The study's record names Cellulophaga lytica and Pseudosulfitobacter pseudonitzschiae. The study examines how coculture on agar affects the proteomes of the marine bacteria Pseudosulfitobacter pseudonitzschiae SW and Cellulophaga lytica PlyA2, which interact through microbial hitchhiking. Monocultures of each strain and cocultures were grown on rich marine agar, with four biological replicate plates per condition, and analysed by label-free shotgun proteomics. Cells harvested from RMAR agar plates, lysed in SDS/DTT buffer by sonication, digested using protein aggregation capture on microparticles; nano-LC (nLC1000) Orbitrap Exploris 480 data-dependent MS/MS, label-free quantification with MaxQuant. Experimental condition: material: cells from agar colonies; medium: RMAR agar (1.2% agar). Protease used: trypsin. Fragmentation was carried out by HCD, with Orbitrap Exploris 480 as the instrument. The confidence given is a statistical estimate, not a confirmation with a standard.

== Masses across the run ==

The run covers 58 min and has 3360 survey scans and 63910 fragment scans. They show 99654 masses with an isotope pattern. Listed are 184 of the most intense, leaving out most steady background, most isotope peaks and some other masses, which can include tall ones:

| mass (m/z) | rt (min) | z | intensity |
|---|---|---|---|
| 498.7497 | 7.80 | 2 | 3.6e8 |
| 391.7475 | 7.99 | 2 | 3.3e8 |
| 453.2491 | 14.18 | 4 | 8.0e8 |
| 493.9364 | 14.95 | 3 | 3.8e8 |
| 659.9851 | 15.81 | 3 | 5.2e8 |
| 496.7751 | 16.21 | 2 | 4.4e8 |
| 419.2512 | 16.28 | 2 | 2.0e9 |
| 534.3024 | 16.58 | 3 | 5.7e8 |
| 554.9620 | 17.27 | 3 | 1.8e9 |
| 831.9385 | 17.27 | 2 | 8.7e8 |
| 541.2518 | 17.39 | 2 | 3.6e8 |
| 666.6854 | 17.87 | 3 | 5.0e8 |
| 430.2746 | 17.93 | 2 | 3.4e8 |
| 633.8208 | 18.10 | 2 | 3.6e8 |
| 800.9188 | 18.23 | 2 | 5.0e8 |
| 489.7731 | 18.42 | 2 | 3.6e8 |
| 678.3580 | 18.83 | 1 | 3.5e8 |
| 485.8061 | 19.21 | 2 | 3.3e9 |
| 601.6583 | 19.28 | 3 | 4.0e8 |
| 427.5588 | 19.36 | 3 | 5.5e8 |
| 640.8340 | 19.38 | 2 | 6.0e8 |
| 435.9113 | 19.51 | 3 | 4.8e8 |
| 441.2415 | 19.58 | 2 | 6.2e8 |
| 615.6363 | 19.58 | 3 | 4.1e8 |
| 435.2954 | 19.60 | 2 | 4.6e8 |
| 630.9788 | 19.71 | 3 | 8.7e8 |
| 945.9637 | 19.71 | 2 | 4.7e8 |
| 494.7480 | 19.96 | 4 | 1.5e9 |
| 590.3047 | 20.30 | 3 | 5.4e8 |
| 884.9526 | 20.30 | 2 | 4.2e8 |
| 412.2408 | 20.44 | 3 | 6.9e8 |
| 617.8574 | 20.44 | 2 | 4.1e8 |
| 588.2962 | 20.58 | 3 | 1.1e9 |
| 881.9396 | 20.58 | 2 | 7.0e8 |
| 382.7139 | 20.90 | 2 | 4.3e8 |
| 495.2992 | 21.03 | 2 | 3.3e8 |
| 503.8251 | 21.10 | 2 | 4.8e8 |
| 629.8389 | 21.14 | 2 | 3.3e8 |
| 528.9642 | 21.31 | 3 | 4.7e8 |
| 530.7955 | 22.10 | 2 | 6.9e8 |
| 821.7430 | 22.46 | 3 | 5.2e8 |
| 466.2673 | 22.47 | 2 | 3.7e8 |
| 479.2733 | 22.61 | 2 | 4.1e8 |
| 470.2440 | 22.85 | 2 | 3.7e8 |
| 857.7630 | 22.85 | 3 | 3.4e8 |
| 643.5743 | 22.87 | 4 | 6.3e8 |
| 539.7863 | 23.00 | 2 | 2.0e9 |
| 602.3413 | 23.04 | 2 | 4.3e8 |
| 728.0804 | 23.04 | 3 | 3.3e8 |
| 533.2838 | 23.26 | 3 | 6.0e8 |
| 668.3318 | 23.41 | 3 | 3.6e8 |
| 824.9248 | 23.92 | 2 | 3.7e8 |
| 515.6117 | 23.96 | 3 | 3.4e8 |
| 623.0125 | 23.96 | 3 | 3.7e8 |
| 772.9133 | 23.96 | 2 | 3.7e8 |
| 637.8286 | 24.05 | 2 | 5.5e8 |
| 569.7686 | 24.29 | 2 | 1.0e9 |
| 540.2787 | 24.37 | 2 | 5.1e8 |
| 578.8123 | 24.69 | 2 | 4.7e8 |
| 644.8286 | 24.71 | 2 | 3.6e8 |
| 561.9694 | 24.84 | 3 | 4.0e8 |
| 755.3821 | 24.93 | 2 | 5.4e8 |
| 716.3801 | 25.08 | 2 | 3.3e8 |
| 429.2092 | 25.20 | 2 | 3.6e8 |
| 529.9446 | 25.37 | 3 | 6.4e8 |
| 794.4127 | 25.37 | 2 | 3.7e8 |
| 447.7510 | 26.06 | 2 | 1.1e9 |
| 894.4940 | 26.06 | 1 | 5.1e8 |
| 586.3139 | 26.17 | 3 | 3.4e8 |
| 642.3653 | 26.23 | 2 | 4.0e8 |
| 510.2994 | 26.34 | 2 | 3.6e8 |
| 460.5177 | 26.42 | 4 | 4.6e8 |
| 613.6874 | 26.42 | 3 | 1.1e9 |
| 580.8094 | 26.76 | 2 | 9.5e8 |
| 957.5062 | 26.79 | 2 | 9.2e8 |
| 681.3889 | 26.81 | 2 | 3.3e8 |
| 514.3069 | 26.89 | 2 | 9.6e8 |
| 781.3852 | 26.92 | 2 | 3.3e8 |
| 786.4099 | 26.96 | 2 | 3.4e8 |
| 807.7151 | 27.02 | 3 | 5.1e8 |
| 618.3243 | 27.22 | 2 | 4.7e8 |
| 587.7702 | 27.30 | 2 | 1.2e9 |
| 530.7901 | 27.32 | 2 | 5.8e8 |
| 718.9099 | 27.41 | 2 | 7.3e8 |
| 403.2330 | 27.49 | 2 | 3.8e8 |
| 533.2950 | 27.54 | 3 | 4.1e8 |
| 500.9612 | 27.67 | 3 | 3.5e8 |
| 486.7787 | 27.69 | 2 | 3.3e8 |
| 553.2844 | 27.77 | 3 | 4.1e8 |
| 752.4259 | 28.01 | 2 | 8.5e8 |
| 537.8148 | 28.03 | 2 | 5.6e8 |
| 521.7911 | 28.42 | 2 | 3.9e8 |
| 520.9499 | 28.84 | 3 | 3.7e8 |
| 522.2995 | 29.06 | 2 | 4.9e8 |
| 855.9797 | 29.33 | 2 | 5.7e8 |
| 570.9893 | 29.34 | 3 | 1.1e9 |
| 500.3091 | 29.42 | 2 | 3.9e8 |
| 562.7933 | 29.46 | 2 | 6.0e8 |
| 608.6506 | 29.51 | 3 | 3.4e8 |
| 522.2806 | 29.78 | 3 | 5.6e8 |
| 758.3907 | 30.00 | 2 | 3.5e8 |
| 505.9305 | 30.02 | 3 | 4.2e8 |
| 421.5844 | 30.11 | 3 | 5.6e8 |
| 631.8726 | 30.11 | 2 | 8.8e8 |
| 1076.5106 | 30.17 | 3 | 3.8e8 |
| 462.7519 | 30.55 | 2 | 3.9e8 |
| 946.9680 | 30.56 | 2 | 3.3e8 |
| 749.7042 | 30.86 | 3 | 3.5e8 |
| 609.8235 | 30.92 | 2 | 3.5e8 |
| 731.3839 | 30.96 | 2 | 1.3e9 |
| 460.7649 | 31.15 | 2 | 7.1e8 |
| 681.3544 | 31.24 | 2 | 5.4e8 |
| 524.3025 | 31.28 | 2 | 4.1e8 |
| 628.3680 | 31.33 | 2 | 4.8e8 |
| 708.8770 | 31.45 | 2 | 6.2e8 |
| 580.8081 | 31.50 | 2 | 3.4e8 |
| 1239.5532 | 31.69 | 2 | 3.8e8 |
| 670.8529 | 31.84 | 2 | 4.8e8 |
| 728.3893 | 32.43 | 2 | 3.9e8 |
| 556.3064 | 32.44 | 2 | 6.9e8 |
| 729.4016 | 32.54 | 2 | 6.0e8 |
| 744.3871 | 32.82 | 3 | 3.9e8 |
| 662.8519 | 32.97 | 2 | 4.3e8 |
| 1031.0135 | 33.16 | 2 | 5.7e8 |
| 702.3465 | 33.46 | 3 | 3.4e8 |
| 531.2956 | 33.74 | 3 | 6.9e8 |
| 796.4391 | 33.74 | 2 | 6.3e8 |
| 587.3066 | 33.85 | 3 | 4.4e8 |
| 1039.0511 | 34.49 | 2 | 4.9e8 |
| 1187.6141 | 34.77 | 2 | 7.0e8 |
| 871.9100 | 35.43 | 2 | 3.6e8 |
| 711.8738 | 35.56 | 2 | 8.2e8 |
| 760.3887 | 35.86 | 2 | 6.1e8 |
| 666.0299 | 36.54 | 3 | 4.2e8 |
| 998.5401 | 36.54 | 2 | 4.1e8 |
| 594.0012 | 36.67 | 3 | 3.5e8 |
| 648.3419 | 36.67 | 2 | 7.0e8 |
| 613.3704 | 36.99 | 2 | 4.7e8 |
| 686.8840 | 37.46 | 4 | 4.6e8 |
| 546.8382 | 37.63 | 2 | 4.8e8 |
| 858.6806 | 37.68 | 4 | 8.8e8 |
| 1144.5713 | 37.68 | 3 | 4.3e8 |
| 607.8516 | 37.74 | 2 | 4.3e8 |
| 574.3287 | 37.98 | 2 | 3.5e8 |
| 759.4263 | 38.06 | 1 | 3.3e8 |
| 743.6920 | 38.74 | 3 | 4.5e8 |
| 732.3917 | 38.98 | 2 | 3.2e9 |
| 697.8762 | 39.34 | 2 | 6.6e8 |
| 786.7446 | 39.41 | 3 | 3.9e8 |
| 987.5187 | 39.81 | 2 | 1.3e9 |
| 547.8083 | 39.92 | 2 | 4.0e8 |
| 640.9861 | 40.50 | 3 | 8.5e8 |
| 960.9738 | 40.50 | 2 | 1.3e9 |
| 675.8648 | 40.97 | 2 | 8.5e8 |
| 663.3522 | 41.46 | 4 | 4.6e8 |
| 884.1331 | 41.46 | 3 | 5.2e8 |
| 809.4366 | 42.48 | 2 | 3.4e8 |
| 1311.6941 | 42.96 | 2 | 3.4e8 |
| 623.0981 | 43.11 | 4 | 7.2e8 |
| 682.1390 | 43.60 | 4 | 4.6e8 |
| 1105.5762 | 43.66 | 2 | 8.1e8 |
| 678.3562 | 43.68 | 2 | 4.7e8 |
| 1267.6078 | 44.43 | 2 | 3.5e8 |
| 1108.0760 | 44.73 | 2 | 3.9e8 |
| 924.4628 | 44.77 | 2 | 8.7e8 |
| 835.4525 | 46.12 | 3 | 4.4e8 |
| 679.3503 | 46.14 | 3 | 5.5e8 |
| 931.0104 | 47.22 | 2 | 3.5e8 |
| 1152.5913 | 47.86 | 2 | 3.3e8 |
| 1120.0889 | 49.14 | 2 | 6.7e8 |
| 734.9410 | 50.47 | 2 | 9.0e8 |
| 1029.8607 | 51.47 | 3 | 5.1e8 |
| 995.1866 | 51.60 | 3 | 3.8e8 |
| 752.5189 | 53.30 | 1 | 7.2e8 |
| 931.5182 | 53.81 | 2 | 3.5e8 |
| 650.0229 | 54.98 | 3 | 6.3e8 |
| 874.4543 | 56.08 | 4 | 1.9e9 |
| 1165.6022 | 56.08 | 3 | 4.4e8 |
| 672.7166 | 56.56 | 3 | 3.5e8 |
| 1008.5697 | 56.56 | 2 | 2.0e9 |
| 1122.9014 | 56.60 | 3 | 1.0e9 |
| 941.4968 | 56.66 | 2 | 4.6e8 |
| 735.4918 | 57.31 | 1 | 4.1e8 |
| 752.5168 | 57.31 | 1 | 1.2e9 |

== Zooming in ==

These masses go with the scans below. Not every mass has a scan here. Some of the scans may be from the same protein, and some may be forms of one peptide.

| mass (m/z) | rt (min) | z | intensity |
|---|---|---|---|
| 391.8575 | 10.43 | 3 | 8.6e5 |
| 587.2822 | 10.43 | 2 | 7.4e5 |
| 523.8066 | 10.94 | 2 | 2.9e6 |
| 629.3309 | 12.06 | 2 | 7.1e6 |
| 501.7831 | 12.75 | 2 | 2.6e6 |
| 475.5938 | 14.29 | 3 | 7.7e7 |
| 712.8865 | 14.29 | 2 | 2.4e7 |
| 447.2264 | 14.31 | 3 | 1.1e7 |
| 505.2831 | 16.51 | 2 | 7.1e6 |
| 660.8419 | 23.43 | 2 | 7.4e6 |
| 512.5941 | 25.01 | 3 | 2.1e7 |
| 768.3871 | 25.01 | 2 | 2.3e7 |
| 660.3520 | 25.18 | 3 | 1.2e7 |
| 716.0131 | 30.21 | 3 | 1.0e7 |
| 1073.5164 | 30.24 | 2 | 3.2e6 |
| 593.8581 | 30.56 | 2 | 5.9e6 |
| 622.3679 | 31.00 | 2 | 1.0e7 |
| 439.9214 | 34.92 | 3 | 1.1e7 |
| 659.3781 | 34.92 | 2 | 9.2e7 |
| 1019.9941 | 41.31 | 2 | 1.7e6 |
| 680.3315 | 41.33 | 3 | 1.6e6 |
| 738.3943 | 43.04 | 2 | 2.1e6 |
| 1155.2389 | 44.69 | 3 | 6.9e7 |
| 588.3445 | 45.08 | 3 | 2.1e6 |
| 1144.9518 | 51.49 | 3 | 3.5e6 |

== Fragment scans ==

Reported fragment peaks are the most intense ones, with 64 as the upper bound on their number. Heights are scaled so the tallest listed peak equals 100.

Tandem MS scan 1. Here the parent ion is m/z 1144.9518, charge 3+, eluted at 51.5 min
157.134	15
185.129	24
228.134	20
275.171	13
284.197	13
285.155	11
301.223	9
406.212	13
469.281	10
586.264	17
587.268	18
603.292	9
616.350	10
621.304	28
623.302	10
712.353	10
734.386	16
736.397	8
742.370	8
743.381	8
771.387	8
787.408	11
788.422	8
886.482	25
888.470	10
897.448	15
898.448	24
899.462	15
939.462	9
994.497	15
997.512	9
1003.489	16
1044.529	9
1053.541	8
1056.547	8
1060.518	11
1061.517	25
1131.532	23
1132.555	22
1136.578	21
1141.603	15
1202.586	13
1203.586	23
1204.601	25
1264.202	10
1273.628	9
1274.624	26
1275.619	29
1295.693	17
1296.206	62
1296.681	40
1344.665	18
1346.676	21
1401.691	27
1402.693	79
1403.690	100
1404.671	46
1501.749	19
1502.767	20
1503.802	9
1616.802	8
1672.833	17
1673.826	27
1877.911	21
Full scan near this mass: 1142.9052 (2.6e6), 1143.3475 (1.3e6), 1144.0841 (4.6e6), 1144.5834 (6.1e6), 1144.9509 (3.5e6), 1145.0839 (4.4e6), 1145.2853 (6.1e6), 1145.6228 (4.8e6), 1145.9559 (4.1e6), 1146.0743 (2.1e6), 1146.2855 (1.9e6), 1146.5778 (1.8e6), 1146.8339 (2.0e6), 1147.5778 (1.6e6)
Labelled peaks: -
ID: unknown
Some peaks fit a peptide that may have been co-isolated: AIVQGFGNVGAAAAYYLSQMGAK, 2+, precursor 1144.08. Ions: b2 185.13, y3 275.17, b3 284.20, y4 406.21, y6 621.30, y7 734.39, b8 787.41, b9 886.48, y8 897.45, y9 1060.52, y11 1202.59, y12 1273.63, y13 1344.67, y14 1401.69

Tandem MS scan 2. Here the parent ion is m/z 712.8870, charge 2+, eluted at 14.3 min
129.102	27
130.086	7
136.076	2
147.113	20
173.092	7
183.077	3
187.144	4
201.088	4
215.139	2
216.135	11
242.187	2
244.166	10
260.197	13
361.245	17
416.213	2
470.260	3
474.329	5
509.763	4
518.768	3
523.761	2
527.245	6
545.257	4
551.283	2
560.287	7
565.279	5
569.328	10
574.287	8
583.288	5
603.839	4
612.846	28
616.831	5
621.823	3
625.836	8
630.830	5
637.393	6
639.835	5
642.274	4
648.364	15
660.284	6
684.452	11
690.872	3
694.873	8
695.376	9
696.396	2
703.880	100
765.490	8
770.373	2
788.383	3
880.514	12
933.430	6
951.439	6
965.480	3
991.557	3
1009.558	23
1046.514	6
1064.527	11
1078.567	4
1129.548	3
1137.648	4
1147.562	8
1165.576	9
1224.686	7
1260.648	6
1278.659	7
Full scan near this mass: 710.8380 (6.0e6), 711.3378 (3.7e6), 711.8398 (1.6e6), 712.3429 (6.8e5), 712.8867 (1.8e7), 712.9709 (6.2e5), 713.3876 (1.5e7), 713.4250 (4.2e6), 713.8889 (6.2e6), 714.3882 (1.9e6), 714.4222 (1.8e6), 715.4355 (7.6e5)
Labelled peaks:
147.11 → y1 +K
260.20 → y2 +I
361.25 → y3 +T
474.33 → y4 +I
637.39 → y5 +Y
765.49 → y6 +K
880.51 → y7 +D
1009.56 → y8 +E
1137.65 → y9 +K
569.33 → y9 2+
1224.69 → y10 +S
612.85 → y10 2+
648.36 → y11 2+ +A
201.09 → b2 +EA
416.21 → b4 +SK
545.26 → b5 +E
660.28 → b6 +D
788.38 → b7 +K
951.44 → b8 +Y
1064.53 → b9 +I
1165.58 → b10 +T
583.29 → b10 2+
1278.66 → b11 +I
639.84 → b11 2+
129.10 → y1-H2O
130.09 → y1-NH3
242.19 → y2-H2O
603.84 → y10-H2O 2+
183.08 → b2-H2O
527.25 → b5-H2O
642.27 → b6-H2O
770.37 → b7-H2O
933.43 → b8-H2O
1046.51 → b9-H2O
523.76 → b9-H2O 2+
1147.56 → b10-H2O
574.29 → b10-H2O 2+
1260.65 → b11-H2O
630.83 → b11-H2O 2+
173.09 → a2
703.88 → prec-H2O 2+
187.14 → int IT-CO
215.14 → int IT
216.14 → int SK
136.08 → Imm-Y
ID: EASKEDKYITIK
Chance of being right: 0.99
Other candidates: -

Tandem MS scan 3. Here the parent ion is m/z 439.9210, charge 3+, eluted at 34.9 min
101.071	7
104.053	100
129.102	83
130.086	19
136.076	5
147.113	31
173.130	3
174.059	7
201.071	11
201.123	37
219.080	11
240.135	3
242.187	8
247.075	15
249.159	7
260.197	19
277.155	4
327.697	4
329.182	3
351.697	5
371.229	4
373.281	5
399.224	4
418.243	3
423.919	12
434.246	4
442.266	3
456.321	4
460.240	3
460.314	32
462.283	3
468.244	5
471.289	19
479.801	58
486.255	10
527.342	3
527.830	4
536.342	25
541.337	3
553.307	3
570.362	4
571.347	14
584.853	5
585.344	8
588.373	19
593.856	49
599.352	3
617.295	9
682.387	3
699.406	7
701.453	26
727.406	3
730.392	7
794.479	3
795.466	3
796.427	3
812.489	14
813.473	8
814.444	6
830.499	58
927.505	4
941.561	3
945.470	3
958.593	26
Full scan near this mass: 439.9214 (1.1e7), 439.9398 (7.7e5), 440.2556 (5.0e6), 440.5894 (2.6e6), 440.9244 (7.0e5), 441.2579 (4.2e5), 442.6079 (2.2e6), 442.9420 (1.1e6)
Labelled peaks:
147.11 → y1 +K
260.20 → y2 +I
373.28 → y3 +L
460.31 → y4 +S
588.37 → y5 +Q
701.45 → y6 +I
830.50 → y7 +E
958.59 → y8 +K
479.80 → y8 2+
536.34 → y9 2+ +I
593.86 → y10 2+ +D
247.08 → b2 +MD
617.30 → b5 +IKE
945.47 → b8 +IQS
129.10 → y1-H2O
130.09 → y1-NH3
242.19 → y2-H2O
570.36 → y5-H2O
571.35 → y5-NH3
812.49 → y7-H2O
813.47 → y7-NH3
941.56 → y8-NH3
471.29 → y8-NH3 2+
527.34 → y9-H2O 2+
527.83 → y9-NH3 2+
584.85 → y10-H2O 2+
585.34 → y10-NH3 2+
219.08 → a2
434.25 → prec-NH3 3+
173.13 → int SL-CO
201.12 → int SL
329.18 → int IQS
371.23 → int IKE
442.27 → int IQSL
486.26 → int DIKE
101.07 → Imm-Q
104.05 → Imm-M
ID: MDIKEIQSLIK
Chance of being right: 0.99
Other candidates: -

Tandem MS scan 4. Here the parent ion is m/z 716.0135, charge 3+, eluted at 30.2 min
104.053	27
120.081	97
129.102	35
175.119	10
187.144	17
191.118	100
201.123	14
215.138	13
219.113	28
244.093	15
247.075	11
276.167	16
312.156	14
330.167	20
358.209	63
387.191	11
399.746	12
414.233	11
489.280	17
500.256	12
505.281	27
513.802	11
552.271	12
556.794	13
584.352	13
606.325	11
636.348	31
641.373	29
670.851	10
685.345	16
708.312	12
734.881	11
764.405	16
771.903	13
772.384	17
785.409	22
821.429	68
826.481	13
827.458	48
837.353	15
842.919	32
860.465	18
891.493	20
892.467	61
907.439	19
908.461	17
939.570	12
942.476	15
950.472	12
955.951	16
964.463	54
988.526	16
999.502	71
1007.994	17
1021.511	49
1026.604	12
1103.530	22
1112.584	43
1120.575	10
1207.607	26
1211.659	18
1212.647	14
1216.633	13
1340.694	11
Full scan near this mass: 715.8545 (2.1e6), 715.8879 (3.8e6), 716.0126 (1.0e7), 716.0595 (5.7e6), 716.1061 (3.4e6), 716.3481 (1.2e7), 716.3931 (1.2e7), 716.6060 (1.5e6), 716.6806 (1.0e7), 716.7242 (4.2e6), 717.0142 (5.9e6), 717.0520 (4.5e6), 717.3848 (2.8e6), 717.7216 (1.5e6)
Labelled peaks:
891.49 → y7
771.90 → y12 2+
950.47 → y15 2+ +EDI
1007.99 → y16 2+ +D
247.08 → b2 +MD
129.10 → y1-H2O
104.05 → Imm-M
120.08 → Imm-F
ID: MDEDIFNDKFPNEIYKK
Chance of being right: 0.90
Other candidates: -
Another precursor seems to contribute: KKLDNNLLSVEAGQFNSLR, 3+, precursor 716.06. Ions: y1 175.12, y4 489.28, y5 636.35, y6 764.41, y7 821.43, b7 826.48, y8 892.47, b8 939.57, y9 1021.51, y10 1120.58, y11 1207.61

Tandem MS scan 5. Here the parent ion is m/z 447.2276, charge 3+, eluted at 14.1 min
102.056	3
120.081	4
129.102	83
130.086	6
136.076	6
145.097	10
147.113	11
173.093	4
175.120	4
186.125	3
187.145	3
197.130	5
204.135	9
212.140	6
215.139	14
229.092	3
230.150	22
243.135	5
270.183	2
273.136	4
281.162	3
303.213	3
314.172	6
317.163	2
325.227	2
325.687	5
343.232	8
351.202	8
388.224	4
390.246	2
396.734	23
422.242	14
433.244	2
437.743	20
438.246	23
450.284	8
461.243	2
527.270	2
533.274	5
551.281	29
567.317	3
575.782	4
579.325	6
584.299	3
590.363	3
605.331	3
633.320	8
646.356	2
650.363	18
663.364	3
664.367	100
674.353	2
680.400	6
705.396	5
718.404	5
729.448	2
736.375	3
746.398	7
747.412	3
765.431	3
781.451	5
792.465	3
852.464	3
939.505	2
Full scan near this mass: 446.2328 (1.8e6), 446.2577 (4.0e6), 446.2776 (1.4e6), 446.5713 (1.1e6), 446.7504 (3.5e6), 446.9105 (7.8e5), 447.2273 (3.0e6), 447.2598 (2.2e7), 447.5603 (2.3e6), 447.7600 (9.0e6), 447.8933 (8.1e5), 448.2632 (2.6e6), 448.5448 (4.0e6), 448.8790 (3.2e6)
Labelled peaks: -
ID: unidentified
Some peaks fit a peptide that may have been co-isolated: TKIEAFGK, 2+, precursor 447.26. Ions: y1 147.11, y2 204.14, b2 230.15, b3 343.23, y3 351.20, y4 422.24, y5 551.28, y6 664.37, y7 792.47

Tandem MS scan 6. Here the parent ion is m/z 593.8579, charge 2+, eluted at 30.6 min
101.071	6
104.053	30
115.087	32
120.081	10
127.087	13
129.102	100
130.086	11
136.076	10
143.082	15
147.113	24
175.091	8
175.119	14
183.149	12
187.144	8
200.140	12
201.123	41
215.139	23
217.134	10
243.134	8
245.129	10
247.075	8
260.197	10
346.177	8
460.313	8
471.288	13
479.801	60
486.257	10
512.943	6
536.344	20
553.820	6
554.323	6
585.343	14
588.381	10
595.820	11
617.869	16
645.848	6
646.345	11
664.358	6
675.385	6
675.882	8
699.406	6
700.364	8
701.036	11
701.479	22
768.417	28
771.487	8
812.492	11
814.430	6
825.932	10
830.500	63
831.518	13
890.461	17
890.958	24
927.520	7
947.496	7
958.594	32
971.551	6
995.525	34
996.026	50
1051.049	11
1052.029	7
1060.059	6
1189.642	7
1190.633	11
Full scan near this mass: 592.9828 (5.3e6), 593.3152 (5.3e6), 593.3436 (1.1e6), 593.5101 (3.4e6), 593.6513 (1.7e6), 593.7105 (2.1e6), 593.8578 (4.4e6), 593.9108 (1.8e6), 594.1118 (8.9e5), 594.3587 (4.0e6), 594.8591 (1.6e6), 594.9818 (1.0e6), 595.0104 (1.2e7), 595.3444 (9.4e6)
Relative to scan 3, the neutral mass is about 131.04 Da lighter. The peaks in common include that scan's y1, y2, y4, y7, y8, y8 2+ and y9 2+. Shifted by that mass: that scan's b5 to 486.26 (b4 here), b8 to 814.43 (b7 here).
Labelled peaks:
147.11 → y1 +K
260.20 → y2 +I
460.31 → y4 +SL
830.50 → y7 +EIQ
958.59 → y8 +K
479.80 → y8 2+
536.34 → y9 2+ +I
486.26 → b4
814.43 → b7 +IQS
927.52 → b8 +L
129.10 → y1-H2O
130.09 → y1-NH3
812.49 → y7-H2O
471.29 → y8-NH3 2+
201.12 → a2
585.34 → prec-NH3 2+
101.07 → Imm-Q
ID: DIKEIQSLIK
Chance of being right: 0.99
Other candidates: -

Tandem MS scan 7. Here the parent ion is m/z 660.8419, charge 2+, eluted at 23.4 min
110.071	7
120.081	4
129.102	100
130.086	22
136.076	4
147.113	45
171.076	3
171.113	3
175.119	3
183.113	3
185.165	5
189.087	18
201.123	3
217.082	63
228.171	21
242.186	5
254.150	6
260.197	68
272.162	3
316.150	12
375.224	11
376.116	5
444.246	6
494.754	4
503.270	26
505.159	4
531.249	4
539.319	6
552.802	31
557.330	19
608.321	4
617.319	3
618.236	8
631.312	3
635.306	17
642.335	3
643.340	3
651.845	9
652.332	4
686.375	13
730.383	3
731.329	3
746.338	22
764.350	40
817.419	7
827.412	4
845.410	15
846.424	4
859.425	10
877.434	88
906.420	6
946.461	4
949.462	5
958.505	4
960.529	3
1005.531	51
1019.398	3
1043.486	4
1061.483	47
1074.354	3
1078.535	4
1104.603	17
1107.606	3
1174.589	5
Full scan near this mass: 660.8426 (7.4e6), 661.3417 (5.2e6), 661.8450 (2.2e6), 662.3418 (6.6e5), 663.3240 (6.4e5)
Labelled peaks:
147.11 → y1 +K
260.20 → y2 +I
375.22 → y3 +D
635.31 → y5 +ME
764.35 → y6 +E
877.43 → y7 +L
1005.53 → y8 +K
503.27 → y8 2+
1104.60 → y9 +V
552.80 → y9 2+
617.32 → y10 2+ +E
217.08 → b2 +SE
316.15 → b3 +V
444.25 → b4 +K
557.33 → b5 +L
686.38 → b6 +E
817.42 → b7 +M
946.46 → b8 +E
1061.48 → b9 +D
531.25 → b9 2+
129.10 → y1-H2O
130.09 → y1-NH3
242.19 → y2-H2O
746.34 → y6-H2O
859.43 → y7-H2O
494.75 → y8-NH3 2+
608.32 → y10-H2O 2+
539.32 → b5-H2O
189.09 → a2
652.33 → prec-NH3 2+
228.17 → int VK
376.12 → int MED
505.16 → int EMED
ID: SEVKLEMEDIK
Chance of being right: 0.99
Other candidates: -

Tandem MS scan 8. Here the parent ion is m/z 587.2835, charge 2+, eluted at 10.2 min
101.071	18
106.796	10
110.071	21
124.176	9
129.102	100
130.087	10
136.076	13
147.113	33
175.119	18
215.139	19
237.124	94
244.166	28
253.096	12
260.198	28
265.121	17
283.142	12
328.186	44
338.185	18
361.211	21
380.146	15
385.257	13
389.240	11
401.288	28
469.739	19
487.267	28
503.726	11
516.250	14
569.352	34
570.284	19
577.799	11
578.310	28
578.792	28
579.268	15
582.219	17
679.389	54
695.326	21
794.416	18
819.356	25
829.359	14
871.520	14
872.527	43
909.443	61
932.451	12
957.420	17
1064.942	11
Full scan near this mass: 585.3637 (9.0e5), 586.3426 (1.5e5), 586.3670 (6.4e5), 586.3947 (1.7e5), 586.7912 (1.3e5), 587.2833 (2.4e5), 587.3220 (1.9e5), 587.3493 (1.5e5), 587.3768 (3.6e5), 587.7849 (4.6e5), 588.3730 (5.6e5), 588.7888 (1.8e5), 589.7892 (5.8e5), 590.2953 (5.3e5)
Labelled peaks:
147.11 → y1 +K
679.39 → y6
794.42 → y7 +D
909.44 → y8 +D
265.12 → b2 +TY
380.15 → b3 +D
819.36 → b7
129.10 → y1-H2O
130.09 → y1-NH3
338.19 → y3-NH3
237.12 → a2
101.07 → Imm-Q
110.07 → Imm-H
136.08 → Imm-Y
ID: TYDDPVQHAK
Chance of being right: 0.99
Other candidates: -

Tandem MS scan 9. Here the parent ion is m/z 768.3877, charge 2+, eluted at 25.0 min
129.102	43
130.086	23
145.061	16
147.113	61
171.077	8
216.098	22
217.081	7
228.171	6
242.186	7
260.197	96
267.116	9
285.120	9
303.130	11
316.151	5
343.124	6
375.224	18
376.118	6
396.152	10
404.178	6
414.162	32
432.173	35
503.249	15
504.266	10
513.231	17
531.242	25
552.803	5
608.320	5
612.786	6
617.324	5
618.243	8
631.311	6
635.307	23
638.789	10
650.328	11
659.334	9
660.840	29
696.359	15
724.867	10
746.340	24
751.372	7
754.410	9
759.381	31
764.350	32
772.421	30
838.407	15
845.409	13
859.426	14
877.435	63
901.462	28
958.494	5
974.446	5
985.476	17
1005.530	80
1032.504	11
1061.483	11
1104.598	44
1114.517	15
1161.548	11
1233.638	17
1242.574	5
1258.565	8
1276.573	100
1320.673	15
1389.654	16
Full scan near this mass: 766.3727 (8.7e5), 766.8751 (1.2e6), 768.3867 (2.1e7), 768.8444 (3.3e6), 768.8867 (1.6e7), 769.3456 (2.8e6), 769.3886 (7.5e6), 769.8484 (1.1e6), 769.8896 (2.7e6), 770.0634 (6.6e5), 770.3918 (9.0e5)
Against scan 7, this peptide measures about 215.09 Da heavier. The peaks in common include scan 7's y3, y5, y6, y7, y8, y9, y9 2+ and y10 2+. Shifted by that mass: that scan's b2 to 432.17 (b5 here), b3 to 531.24 (b6 here), b4 to 659.33 (b7 here), b5 to 772.42 (b8 here), b6 to 901.46 (b9 here).
Labelled peaks:
147.11 → y1 +K
260.20 → y2 +I
375.22 → y3 +D
504.27 → y4 +E
635.31 → y5 +M
764.35 → y6 +E
877.44 → y7 +L
1005.53 → y8 +K
1104.60 → y9 +V
552.80 → y9 2+
1233.64 → y10 +E
617.32 → y10 2+
1320.67 → y11 +S
660.84 → y11 2+
696.36 → y12 2+ +A
724.87 → y13 2+ +G
145.06 → b2 +SG
216.10 → b3 +A
303.13 → b4 +S
432.17 → b5 +E
531.24 → b6 +V
659.33 → b7 +K
772.42 → b8 +L
901.46 → b9 +E
1032.50 → b10 +M
1161.55 → b11 +E
1276.57 → b12 +D
638.79 → b12 2+
1389.65 → b13 +I
129.10 → y1-H2O
130.09 → y1-NH3
242.19 → y2-H2O
746.34 → y6-H2O
859.43 → y7-H2O
608.32 → y10-H2O 2+
285.12 → b4-H2O
414.16 → b5-H2O
513.23 → b6-H2O
754.41 → b8-H2O
1258.57 → b12-H2O
404.18 → a5
503.25 → a6
759.38 → prec-H2O 2+
217.08 → int SE
228.17 → int VK
316.15 → int SEV
376.12 → int MED
ID: SGASEVKLEMEDIK
Chance of being right: 0.99
Other candidates: -

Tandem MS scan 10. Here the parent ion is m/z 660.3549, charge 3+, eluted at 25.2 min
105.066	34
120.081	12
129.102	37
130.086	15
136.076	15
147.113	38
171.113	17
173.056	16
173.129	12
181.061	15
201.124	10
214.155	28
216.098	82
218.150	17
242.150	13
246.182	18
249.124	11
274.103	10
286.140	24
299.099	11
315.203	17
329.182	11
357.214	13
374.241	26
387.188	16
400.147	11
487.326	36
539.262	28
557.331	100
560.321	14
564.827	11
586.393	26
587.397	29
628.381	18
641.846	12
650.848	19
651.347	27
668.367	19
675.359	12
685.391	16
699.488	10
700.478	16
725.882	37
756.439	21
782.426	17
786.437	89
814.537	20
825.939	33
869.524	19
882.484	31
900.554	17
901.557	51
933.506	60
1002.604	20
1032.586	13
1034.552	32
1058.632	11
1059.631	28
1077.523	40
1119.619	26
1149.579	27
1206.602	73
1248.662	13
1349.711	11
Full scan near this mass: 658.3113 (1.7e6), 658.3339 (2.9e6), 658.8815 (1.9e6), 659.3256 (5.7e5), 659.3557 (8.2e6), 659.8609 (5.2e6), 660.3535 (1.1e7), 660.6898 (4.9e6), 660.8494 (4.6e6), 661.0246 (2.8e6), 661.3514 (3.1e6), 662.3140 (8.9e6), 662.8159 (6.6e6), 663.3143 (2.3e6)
Labelled peaks:
147.11 → y1 +K
218.15 → y2 +A
315.20 → y3 +P
628.38 → y6 +ANK
756.44 → y7 +Q
869.52 → y8 +I
1032.59 → y9 +Y
1119.62 → y10 +S
1248.66 → y11 +E
1349.71 → y12 +T
675.36 → y12 2+
725.88 → y13 2+ +T
782.43 → y14 2+ +I
825.94 → y15 2+ +S
882.48 → y16 2+ +L
216.10 → b2 +SQ
329.18 → b3 +L
129.10 → y1-H2O
130.09 → y1-NH3
201.12 → y2-NH3
1206.60 → b11-NH3
136.08 → Imm-Y
ID: SQLSITTESYIQANKPAK
Chance of being right: 0.99
Other candidates: -
Another precursor seems to contribute: DGSGTSNLVIQVK, 2+, precursor 659.36. Ions: b2 173.06, y2 246.18, y3 374.24, y4 487.33, y5 586.39, y8 900.55

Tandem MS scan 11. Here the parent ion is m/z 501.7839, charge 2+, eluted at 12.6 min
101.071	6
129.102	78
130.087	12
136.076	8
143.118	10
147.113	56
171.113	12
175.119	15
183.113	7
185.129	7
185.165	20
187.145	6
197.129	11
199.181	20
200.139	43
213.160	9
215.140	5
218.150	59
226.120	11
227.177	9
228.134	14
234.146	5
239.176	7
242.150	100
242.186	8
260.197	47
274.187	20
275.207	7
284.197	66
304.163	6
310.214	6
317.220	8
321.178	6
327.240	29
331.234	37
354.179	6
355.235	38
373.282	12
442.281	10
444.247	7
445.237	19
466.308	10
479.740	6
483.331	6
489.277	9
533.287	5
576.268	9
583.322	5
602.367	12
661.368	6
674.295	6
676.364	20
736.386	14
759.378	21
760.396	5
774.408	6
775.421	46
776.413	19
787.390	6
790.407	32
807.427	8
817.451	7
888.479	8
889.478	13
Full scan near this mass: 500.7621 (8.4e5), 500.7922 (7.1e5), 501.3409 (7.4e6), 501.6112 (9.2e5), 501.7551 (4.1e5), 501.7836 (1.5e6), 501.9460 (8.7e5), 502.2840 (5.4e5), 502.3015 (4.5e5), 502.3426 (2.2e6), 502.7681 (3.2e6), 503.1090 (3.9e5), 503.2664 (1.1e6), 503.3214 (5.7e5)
Labelled peaks:
147.11 → y1 +K
234.15 → y2 +S
576.27 → y5 +NNN
790.41 → y7 +TL
889.48 → y8 +V
445.24 → y8 2+
213.16 → b2 +IV
129.10 → y1-H2O
130.09 → y1-NH3
185.17 → a2
ID: IVTLNNNSK
Chance of being right: 0.98
Other candidates: -
Another precursor seems to contribute: TKPQQLASNTISSK, 3+, precursor 501.61. Ions: y3 321.18, b5 583.32, y7 736.39, y8 807.43

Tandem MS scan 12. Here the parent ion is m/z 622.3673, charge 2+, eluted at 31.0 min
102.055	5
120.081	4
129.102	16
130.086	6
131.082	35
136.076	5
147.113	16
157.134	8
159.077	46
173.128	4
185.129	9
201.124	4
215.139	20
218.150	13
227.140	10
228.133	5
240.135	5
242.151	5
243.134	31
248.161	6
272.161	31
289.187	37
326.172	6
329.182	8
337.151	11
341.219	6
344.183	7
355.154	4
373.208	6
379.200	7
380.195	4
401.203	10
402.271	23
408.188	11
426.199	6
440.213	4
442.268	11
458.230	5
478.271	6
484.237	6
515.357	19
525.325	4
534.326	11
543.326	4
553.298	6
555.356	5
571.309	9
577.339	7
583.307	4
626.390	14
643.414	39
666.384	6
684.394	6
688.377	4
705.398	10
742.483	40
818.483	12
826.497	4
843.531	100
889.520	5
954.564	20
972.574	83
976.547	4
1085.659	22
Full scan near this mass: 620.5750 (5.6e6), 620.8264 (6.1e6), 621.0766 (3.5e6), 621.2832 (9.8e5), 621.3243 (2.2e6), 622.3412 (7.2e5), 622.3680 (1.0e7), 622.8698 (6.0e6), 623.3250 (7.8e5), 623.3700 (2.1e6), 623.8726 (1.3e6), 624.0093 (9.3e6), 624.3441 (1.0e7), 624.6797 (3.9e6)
Labelled peaks:
147.11 → y1 +K
218.15 → y2 +A
289.19 → y3 +A
402.27 → y4 +I
515.36 → y5 +L
643.41 → y6 +Q
742.48 → y7 +V
843.53 → y8 +T
972.57 → y9 +E
1085.66 → y10 +L
159.08 → b2 +SA
272.16 → b3 +L
401.20 → b4 +E
129.10 → y1-H2O
130.09 → y1-NH3
201.12 → y2-NH3
626.39 → y6-NH3
826.50 → y8-NH3
954.56 → y9-H2O
534.33 → y10-H2O 2+
484.24 → b5-H2O
583.31 → b6-H2O
131.08 → a2
373.21 → a4
157.13 → int AL-CO
185.13 → int AL
215.14 → int LE-CO
228.13 → int VQ
242.15 → int QL
243.13 → int LE
326.17 → int LET-H2O
329.18 → int TVQ
341.22 → int VQL
344.18 → int LET
442.27 → int TVQL
102.06 → Imm-E
ID: SALETVQLIAAK
Chance of being right: 0.99
Other candidates: -

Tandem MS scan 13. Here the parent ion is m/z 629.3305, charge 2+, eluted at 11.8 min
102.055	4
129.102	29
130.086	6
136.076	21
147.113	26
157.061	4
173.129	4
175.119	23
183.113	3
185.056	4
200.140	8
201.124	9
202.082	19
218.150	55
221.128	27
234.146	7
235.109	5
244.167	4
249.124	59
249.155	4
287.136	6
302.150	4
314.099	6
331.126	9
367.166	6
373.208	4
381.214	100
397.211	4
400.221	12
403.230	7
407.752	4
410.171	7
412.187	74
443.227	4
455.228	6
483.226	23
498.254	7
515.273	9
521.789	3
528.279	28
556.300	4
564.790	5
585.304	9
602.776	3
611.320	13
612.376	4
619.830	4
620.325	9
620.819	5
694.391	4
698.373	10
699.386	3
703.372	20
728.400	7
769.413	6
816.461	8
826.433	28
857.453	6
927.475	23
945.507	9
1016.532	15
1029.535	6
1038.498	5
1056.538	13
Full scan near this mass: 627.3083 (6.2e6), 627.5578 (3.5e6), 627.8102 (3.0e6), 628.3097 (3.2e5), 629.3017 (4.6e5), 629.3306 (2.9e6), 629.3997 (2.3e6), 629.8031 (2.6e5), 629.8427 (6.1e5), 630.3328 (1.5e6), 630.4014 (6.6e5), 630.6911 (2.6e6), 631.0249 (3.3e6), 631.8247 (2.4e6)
Labelled peaks:
147.11 → y1 +K
218.15 → y2 +A
403.23 → y4 +GQ
694.39 → y6 +YK
857.45 → y7 +Y
1029.54 → y9 +TA
515.27 → y9 2+
129.10 → y1-H2O
130.09 → y1-NH3
200.14 → y2-H2O
102.06 → a1
201.12 → a2
620.33 → prec-H2O 2+
620.82 → prec-NH3 2+
136.08 → Imm-Y
ID: EVTAYYKGQAK
Chance of being right: 0.99
Other candidates: -
Another precursor seems to contribute: SNETGASLTYSK, 2+, precursor 629.30. Ions: b2 202.08, y2 234.15, b3 331.13, y3 397.21, y4 498.25, y6 698.37, y7 769.41, y8 826.43, y9 927.48

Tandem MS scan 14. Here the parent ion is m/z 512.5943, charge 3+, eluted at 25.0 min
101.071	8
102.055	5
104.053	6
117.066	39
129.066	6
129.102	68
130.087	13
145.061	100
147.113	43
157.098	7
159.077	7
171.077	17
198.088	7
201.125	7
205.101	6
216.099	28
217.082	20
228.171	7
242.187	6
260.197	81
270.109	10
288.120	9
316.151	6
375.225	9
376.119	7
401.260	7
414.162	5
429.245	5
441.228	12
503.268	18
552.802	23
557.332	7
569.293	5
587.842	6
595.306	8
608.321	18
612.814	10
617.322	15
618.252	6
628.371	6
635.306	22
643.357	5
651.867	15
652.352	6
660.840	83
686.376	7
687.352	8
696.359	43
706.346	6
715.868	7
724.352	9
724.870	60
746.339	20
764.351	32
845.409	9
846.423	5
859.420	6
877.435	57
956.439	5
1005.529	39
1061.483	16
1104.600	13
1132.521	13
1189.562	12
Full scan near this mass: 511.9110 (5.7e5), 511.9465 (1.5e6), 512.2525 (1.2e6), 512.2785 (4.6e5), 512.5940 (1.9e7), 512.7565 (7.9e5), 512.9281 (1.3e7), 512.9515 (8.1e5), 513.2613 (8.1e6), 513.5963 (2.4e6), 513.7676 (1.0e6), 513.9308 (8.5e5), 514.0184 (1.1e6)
Same neutral mass as scan 9, in a different charge state and at about the same time. Shared peaks include scan 9's y7, y8, y9, y9 2+, y10 2+, y11 2+, y12 2+ and y13 2+.
Labelled peaks:
147.11 → y1 +K
260.20 → y2 +I
375.23 → y3 +D
635.31 → y5 +ME
764.35 → y6 +E
877.44 → y7 +L
1005.53 → y8 +K
503.27 → y8 2+
1104.60 → y9 +V
552.80 → y9 2+
617.32 → y10 2+ +E
660.84 → y11 2+ +S
696.36 → y12 2+ +A
724.87 → y13 2+ +G
145.06 → b2 +SG
216.10 → b3 +A
129.10 → y1-H2O
130.09 → y1-NH3
242.19 → y2-H2O
746.34 → y6-H2O
859.42 → y7-H2O
608.32 → y10-H2O 2+
687.35 → y12-H2O 2+
715.87 → y13-H2O 2+
198.09 → b3-H2O
414.16 → b5-H2O
117.07 → a2
101.07 → int GA-CO
129.07 → int GA
159.08 → int AS
217.08 → int SE
228.17 → int VK
270.11 → int ASE-H2O
288.12 → int ASE
316.15 → int SEV
376.12 → int MED
102.06 → Imm-E
104.05 → Imm-M
ID: SGASEVKLEMEDIK
Chance of being right: 0.99
Other candidates: -

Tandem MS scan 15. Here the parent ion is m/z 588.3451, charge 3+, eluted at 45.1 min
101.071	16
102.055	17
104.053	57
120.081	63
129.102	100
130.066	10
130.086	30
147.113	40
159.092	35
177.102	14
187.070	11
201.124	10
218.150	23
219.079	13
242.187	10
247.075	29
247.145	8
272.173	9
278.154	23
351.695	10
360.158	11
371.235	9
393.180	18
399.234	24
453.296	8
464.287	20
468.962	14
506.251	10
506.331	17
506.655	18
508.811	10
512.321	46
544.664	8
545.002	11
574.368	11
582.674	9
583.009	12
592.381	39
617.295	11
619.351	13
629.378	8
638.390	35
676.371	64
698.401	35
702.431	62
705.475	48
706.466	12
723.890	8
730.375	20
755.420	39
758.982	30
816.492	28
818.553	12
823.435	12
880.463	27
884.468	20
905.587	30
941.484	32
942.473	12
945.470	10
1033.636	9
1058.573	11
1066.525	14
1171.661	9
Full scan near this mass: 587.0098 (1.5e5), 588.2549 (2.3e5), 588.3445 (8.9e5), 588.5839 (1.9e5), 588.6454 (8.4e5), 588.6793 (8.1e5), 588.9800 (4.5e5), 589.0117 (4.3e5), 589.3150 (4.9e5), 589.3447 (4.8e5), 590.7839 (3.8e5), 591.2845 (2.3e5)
Against scan 3, the neutral mass is about 445.27 Da heavier. Shared peaks include scan 3's b2, b5, b8 and y1. Moved by the same mass, divided by the ion's charge: scan 3's y2 to 705.48 (y6 here), y3 to 818.55 (y7 here), y4 to 905.59 (y8 here), y5 to 1033.64 (y9 here), y8 2+ to 702.43 (y12 2+ here).
Labelled peaks:
147.11 → y1 +K
218.15 → y2 +A
464.29 → y4 +FV
592.38 → y5 +K
705.48 → y6 +I
818.55 → y7 +L
905.59 → y8 +S
453.30 → y8 2+
1033.64 → y9 +Q
638.39 → y11 2+ +EI
702.43 → y12 2+ +K
758.98 → y13 2+ +I
816.49 → y14 2+ +D
544.66 → y14 3+
247.08 → b2 +MD
360.16 → b3 +I
617.30 → b5 +KE
730.38 → b6 +I
945.47 → b8 +QS
1058.57 → b9 +L
1171.66 → b10 +I
129.10 → y1-H2O
130.09 → y1-NH3
201.12 → y2-NH3
508.81 → y9-NH3 2+
629.38 → y11-H2O 2+
219.08 → a2
582.67 → prec-NH3 3+
242.19 → int IK
247.15 → int FV
101.07 → Imm-Q
102.06 → Imm-E
104.05 → Imm-M
120.08 → Imm-F
545.00 → y14 3+ isotope
583.01 → prec-NH3 3+ isotope
ID: MDIKEIQSLIKFVAK
Chance of being right: 0.99
Other candidates: -

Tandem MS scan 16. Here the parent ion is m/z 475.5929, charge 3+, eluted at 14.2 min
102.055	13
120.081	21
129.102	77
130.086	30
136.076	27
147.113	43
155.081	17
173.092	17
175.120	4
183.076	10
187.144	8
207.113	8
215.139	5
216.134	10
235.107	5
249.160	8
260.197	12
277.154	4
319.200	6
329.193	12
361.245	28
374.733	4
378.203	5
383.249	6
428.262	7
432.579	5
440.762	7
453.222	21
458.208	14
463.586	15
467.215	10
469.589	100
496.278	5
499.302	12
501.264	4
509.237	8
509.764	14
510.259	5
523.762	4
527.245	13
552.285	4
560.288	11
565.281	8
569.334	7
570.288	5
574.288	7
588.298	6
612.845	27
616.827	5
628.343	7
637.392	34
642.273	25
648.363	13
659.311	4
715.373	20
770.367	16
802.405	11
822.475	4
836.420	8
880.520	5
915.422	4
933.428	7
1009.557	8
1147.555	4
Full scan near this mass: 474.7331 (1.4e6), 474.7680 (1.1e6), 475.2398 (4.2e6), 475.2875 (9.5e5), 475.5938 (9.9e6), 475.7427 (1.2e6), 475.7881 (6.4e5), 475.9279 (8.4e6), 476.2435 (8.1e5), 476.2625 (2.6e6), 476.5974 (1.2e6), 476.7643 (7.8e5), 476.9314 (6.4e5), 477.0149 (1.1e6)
Same neutral mass as scan 2, in a different charge state and at about the same time. The peaks in common include that scan's y2, y3, y5, y7, y8, y9 2+, y10 2+ and y11 2+.
Labelled peaks:
147.11 → y1 +K
260.20 → y2 +I
361.25 → y3 +T
637.39 → y5 +YI
319.20 → y5 2+
383.25 → y6 2+ +K
880.52 → y7 +D
440.76 → y7 2+
1009.56 → y8 +E
569.33 → y9 2+ +K
612.85 → y10 2+ +S
648.36 → y11 2+ +A
432.58 → y11 3+
129.10 → y1-H2O
130.09 → y1-NH3
374.73 → y6-NH3 2+
496.28 → y8-H2O 2+
183.08 → b2-H2O
527.25 → b5-H2O
642.27 → b6-H2O
770.37 → b7-H2O
933.43 → b8-H2O
467.22 → b8-H2O 2+
523.76 → b9-H2O 2+
1147.56 → b10-H2O
574.29 → b10-H2O 2+
102.06 → a1
173.09 → a2
469.59 → prec-H2O 3+
187.14 → int IT-CO
215.14 → int IT
216.13 → int SK
249.16 → int YI-CO
277.15 → int YI
378.20 → int YIT
501.26 → int KEDK
136.08 → Imm-Y
ID: EASKEDKYITIK
Chance of being right: 0.99
Other candidates: -

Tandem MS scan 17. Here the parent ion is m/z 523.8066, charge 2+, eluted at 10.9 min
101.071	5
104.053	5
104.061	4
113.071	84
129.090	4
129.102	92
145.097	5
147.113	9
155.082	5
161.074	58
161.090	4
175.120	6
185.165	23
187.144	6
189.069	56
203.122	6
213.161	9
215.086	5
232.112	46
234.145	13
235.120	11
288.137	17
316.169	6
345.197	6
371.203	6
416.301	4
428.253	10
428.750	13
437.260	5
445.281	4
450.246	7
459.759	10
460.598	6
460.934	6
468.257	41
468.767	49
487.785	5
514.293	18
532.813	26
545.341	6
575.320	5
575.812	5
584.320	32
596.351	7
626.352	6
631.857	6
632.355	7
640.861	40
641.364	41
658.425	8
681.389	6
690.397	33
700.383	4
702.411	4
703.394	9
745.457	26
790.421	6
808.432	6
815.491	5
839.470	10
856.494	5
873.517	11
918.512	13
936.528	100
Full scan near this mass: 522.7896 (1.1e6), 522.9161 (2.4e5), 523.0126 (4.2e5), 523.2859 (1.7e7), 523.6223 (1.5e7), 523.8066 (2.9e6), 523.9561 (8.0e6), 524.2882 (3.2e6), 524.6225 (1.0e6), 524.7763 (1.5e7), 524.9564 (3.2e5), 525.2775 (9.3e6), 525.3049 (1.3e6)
Labelled peaks: -
ID: unknown

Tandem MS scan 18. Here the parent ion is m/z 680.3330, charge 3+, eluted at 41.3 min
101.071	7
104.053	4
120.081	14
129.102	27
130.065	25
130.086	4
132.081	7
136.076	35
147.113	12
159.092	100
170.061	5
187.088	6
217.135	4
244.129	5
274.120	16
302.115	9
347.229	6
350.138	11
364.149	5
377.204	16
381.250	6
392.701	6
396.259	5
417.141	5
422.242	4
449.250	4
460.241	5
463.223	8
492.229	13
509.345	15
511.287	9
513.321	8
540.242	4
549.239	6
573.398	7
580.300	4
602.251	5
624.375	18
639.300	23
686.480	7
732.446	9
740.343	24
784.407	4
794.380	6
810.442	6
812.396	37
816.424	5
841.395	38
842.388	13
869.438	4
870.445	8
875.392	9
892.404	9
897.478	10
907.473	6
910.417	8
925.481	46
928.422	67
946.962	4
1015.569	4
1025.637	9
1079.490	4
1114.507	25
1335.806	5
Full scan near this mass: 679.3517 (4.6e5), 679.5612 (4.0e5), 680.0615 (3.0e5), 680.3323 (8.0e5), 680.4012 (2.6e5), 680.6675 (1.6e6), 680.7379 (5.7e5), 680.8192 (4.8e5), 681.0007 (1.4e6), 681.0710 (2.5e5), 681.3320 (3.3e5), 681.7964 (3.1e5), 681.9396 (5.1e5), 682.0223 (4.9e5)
Labelled peaks:
147.11 → y1 +K
377.20 → y3 +TE
492.23 → y4 +D
639.30 → y5 +F
740.34 → y6 +T
841.40 → y7 +T
928.42 → y8 +S
1114.51 → y9 +W
869.44 → y15 2+
302.12 → b2 +DW
417.14 → b3 +D
812.40 → b7
925.48 → b8 +L
129.10 → y1-H2O
130.09 → y1-NH3
910.42 → y8-H2O
549.24 → y9-NH3 2+
794.38 → b7-H2O
907.47 → b8-H2O
274.12 → a2
897.48 → a8
244.13 → int DK
364.15 → int TFD
381.25 → int GPLL
396.26 → int KGPL
120.08 → Imm-F
159.09 → Imm-W
ID: DWDKGPLLWSTTFDTEK
Chance of being right: 0.99
Other candidates: -

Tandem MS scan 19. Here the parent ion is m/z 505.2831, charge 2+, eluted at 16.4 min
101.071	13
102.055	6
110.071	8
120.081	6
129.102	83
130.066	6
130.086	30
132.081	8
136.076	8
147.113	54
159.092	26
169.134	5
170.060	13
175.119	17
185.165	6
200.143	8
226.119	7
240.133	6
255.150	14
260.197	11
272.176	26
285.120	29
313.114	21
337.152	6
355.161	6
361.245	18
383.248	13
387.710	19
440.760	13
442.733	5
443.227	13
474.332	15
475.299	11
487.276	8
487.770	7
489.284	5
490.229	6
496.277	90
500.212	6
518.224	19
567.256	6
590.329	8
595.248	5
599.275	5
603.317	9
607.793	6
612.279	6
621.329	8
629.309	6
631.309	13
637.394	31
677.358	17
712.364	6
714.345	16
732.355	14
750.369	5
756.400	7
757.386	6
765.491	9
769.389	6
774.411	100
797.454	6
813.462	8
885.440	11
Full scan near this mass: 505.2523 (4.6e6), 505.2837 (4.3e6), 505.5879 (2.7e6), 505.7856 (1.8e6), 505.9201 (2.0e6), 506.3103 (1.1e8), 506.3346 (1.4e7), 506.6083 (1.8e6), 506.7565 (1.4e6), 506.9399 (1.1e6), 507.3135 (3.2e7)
Relative to scan 16, this peptide measures about 415.21 Da lighter. Shared peaks include scan 16's y1, y2, y3, y5, y6 2+ and y7 2+.
Labelled peaks:
147.11 → y1 +K
260.20 → y2 +I
361.25 → y3 +T
474.33 → y4 +I
637.39 → y5 +Y
765.49 → y6 +K
383.25 → y6 2+
440.76 → y7 2+ +D
750.37 → b6
129.10 → y1-H2O
130.09 → y1-NH3
355.16 → b3-H2O
518.22 → b4-H2O
631.31 → b5-H2O
732.36 → b6-H2O
102.06 → a1
496.28 → prec-H2O 2+
136.08 → Imm-Y
ID: EDKYITIK
Chance of being right: 0.99
Other candidates: -

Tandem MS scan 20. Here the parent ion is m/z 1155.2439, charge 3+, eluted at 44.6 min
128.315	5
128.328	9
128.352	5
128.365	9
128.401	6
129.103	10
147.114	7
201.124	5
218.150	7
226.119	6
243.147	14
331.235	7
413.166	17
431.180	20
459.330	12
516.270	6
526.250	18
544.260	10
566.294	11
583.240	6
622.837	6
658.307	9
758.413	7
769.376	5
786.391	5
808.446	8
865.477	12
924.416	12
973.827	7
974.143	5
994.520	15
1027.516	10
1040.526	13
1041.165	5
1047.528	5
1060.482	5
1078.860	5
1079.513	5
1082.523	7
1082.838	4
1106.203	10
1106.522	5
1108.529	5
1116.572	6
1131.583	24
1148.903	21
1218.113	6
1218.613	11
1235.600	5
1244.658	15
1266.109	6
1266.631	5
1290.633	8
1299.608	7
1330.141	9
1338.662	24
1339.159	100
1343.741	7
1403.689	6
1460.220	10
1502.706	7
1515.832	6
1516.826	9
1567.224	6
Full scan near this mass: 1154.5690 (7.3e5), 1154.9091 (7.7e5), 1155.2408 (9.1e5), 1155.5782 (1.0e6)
Labelled peaks: -
ID: none found
Some peaks fit a peptide that may have been co-isolated: DLDSINKPGSPEDMSNFVTAVIHEGSFDKLAK, 3+, precursor 1154.57. Ions: y1 147.11, y2 218.15, y3 331.24, b4 431.18, y4 459.33, b5 544.26, b6 658.31, y8 865.48, y9 994.52, y10 1131.58, y11 1244.66

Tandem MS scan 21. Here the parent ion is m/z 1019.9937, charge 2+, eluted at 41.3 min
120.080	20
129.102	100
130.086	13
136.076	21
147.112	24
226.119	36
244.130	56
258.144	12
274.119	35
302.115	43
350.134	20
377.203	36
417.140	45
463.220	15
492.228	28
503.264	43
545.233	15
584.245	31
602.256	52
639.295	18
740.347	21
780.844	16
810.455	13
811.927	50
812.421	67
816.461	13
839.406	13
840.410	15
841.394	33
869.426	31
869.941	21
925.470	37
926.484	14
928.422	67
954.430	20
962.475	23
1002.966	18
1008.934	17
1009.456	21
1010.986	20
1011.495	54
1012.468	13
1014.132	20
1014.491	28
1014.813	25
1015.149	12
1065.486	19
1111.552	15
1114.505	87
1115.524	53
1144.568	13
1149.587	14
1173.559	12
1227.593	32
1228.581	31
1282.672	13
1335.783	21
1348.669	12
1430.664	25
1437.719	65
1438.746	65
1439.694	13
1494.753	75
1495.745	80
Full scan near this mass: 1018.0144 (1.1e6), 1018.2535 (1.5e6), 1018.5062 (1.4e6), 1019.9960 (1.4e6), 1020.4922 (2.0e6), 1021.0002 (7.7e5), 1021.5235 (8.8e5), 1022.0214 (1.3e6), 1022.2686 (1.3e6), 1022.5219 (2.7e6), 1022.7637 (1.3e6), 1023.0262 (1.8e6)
The same neutral mass as scan 18, at another charge and at about the same time. Recurring here: scan 18's y3, y4, y5, y6, y7, y8, y9 and y15 2+.
Labelled peaks:
147.11 → y1 +K
377.20 → y3 +TE
492.23 → y4 +D
639.30 → y5 +F
740.35 → y6 +T
841.39 → y7 +T
928.42 → y8 +S
1114.51 → y9 +W
1227.59 → y10 +L
1437.72 → y12 +PL
1494.75 → y13 +G
811.93 → y14 2+ +K
869.43 → y15 2+ +D
962.48 → y16 2+ +W
302.12 → b2 +DW
417.14 → b3 +D
545.23 → b4 +K
602.26 → b5 +G
925.47 → b8 +PLL
1111.55 → b9 +W
129.10 → y1-H2O
130.09 → y1-NH3
258.14 → y2-H2O
584.25 → b5-H2O
274.12 → a2
1010.99 → prec-H2O 2+
244.13 → int DK
120.08 → Imm-F
1495.75 → y13 isotope
ID: DWDKGPLLWSTTFDTEK
Chance of being right: 0.99
Other candidates: -

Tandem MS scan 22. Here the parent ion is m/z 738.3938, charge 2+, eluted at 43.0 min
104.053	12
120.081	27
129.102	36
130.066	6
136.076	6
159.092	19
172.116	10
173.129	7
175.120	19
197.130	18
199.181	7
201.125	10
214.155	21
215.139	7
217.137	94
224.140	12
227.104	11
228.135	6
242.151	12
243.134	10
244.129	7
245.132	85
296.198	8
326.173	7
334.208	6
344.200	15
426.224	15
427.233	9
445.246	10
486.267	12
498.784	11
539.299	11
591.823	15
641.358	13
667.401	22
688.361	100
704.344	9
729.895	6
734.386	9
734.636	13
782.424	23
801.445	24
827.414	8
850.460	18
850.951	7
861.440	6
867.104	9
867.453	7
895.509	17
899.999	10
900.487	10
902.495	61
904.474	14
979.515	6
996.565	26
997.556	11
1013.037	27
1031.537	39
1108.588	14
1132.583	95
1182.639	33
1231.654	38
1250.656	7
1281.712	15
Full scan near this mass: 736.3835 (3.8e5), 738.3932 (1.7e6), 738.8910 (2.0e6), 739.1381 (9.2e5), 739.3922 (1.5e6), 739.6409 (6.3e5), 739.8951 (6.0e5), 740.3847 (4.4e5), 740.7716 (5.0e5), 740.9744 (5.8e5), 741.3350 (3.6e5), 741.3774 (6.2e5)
Labelled peaks:
175.12 → y1 +R
688.36 → y5
801.45 → y6 +L
902.50 → y7 +T
1031.54 → y8 +E
1132.58 → y9 +T
1231.65 → y10 +V
245.13 → b2 +ML
344.20 → b3 +V
445.25 → b4 +T
427.23 → b4-H2O
217.14 → a2
173.13 → int VT-CO
197.13 → int TL-H2O
201.13 → int VT
215.14 → int TL
104.05 → Imm-M
159.09 → Imm-W
ID: MLVTETLPMWVR
Chance of being right: 0.99
Other candidates: -

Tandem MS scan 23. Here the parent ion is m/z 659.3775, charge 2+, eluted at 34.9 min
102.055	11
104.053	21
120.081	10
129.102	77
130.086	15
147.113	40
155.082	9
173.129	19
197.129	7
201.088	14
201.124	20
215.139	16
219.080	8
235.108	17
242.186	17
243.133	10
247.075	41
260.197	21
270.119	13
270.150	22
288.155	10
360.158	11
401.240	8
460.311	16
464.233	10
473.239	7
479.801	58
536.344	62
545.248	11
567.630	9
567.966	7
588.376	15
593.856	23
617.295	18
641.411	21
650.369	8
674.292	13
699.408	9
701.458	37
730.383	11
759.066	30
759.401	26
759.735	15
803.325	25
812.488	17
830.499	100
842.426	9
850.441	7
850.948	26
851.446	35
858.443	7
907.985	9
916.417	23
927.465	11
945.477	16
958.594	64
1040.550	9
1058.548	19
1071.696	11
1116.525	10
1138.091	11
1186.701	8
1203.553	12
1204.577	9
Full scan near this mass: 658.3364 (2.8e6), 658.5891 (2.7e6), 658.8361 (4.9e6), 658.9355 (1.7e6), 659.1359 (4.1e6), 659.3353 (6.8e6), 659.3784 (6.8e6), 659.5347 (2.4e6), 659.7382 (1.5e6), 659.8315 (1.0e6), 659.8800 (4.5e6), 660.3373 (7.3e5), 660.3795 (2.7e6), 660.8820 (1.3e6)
The same neutral mass as scan 3, at another charge and at about the same time. Shared peaks include scan 3's y4, y5, y6, y7, y8, y8 2+, y9 2+ and y10 2+.
Labelled peaks:
147.11 → y1 +K
260.20 → y2 +I
460.31 → y4 +SL
588.38 → y5 +Q
701.46 → y6 +I
830.50 → y7 +E
958.59 → y8 +K
479.80 → y8 2+
536.34 → y9 2+ +I
1186.70 → y10 +D
593.86 → y10 2+
247.08 → b2 +MD
360.16 → b3 +I
617.30 → b5 +KE
730.38 → b6 +I
858.44 → b7 +Q
945.48 → b8 +S
473.24 → b8 2+
1058.55 → b9 +L
129.10 → y1-H2O
130.09 → y1-NH3
242.19 → y2-H2O
812.49 → y7-H2O
927.47 → b8-H2O
464.23 → b8-H2O 2+
1040.55 → b9-H2O
219.08 → a2
650.37 → prec-H2O 2+
173.13 → int SL-CO
201.12 → int SL
215.14 → int EI-CO
243.13 → int EI
102.06 → Imm-E
104.05 → Imm-M
ID: MDIKEIQSLIK
Chance of being right: 0.99
Other candidates: -

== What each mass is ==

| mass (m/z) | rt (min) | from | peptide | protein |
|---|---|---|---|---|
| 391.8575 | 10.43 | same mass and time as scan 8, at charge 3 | TYDDPVQHAK | Alpha-2-macroglobulin domain protein (F0REG7) |
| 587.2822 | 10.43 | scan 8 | TYDDPVQHAK | Alpha-2-macroglobulin domain protein (F0REG7) |
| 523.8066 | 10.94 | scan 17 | unlabelled | - |
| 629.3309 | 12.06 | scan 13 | EVTAYYKGQAK | Alpha-2-macroglobulin domain protein (F0REG7) |
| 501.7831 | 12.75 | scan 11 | IVTLNNNSK | Alpha-2-macroglobulin domain protein (F0REG7) |
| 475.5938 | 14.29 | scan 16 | EASKEDKYITIK | Biotin carboxyl carrier protein of acetyl-CoA carboxylase (F0RGR6) |
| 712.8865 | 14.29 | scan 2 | EASKEDKYITIK | Biotin carboxyl carrier protein of acetyl-CoA carboxylase (F0RGR6) |
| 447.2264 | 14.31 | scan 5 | unlabelled | - |
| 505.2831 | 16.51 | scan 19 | EDKYITIK | Biotin carboxyl carrier protein of acetyl-CoA carboxylase (F0RGR6) |
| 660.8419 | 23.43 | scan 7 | SEVKLEMEDIK | Biotin carboxyl carrier protein of acetyl-CoA carboxylase (F0RGR6) |
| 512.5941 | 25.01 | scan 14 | SGASEVKLEMEDIK | Biotin carboxyl carrier protein of acetyl-CoA carboxylase (F0RGR6) |
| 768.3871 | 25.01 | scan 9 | SGASEVKLEMEDIK | Biotin carboxyl carrier protein of acetyl-CoA carboxylase (F0RGR6) |
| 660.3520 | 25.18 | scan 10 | SQLSITTESYIQANKPAK | Alpha-2-macroglobulin domain protein (F0REG7) |
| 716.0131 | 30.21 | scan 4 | MDEDIFNDKFPNEIYKK | Alpha-2-macroglobulin domain protein (F0REG7) |
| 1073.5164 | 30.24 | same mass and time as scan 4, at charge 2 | MDEDIFNDKFPNEIYKK | Alpha-2-macroglobulin domain protein (F0REG7) |
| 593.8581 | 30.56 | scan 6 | DIKEIQSLIK | Biotin carboxyl carrier protein of acetyl-CoA carboxylase (F0RGR6) |
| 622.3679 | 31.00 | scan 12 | SALETVQLIAAK | Alpha-2-macroglobulin domain protein (F0REG7) |
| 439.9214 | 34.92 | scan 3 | MDIKEIQSLIK | Biotin carboxyl carrier protein of acetyl-CoA carboxylase (F0RGR6) |
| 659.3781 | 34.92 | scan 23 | MDIKEIQSLIK | Biotin carboxyl carrier protein of acetyl-CoA carboxylase (F0RGR6) |
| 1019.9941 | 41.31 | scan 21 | DWDKGPLLWSTTFDTEK | Alpha-2-macroglobulin domain protein (F0REG7) |
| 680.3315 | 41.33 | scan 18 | DWDKGPLLWSTTFDTEK | Alpha-2-macroglobulin domain protein (F0REG7) |
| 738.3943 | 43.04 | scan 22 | MLVTETLPMWVR | Alpha-2-macroglobulin domain protein (F0REG7) |
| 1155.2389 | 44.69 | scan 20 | unlabelled | - |
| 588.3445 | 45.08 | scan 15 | MDIKEIQSLIKFVAK | Biotin carboxyl carrier protein of acetyl-CoA carboxylase (F0RGR6) |
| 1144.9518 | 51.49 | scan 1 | unlabelled | - |

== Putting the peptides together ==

- Scans 2, 3, 6, 7, 9, 14, 15, 16, 19 and 23: 7 peptides of Biotin carboxyl carrier protein of acetyl-CoA carboxylase (Celly_1267, F0RGR6). These scans cover residues 1-29 and 76-87 of its 161 residues.
- Scans 4, 8, 10, 11, 12, 13, 18, 21 and 22: 8 peptides of Alpha-2-macroglobulin domain protein (Celly_2121, F0REG7). These scans cover residues 43-54, 372-389, 523-532, 877-893, 898-914, 1010-1018, 1406-1417 and 1664-1674 of its 2011 residues.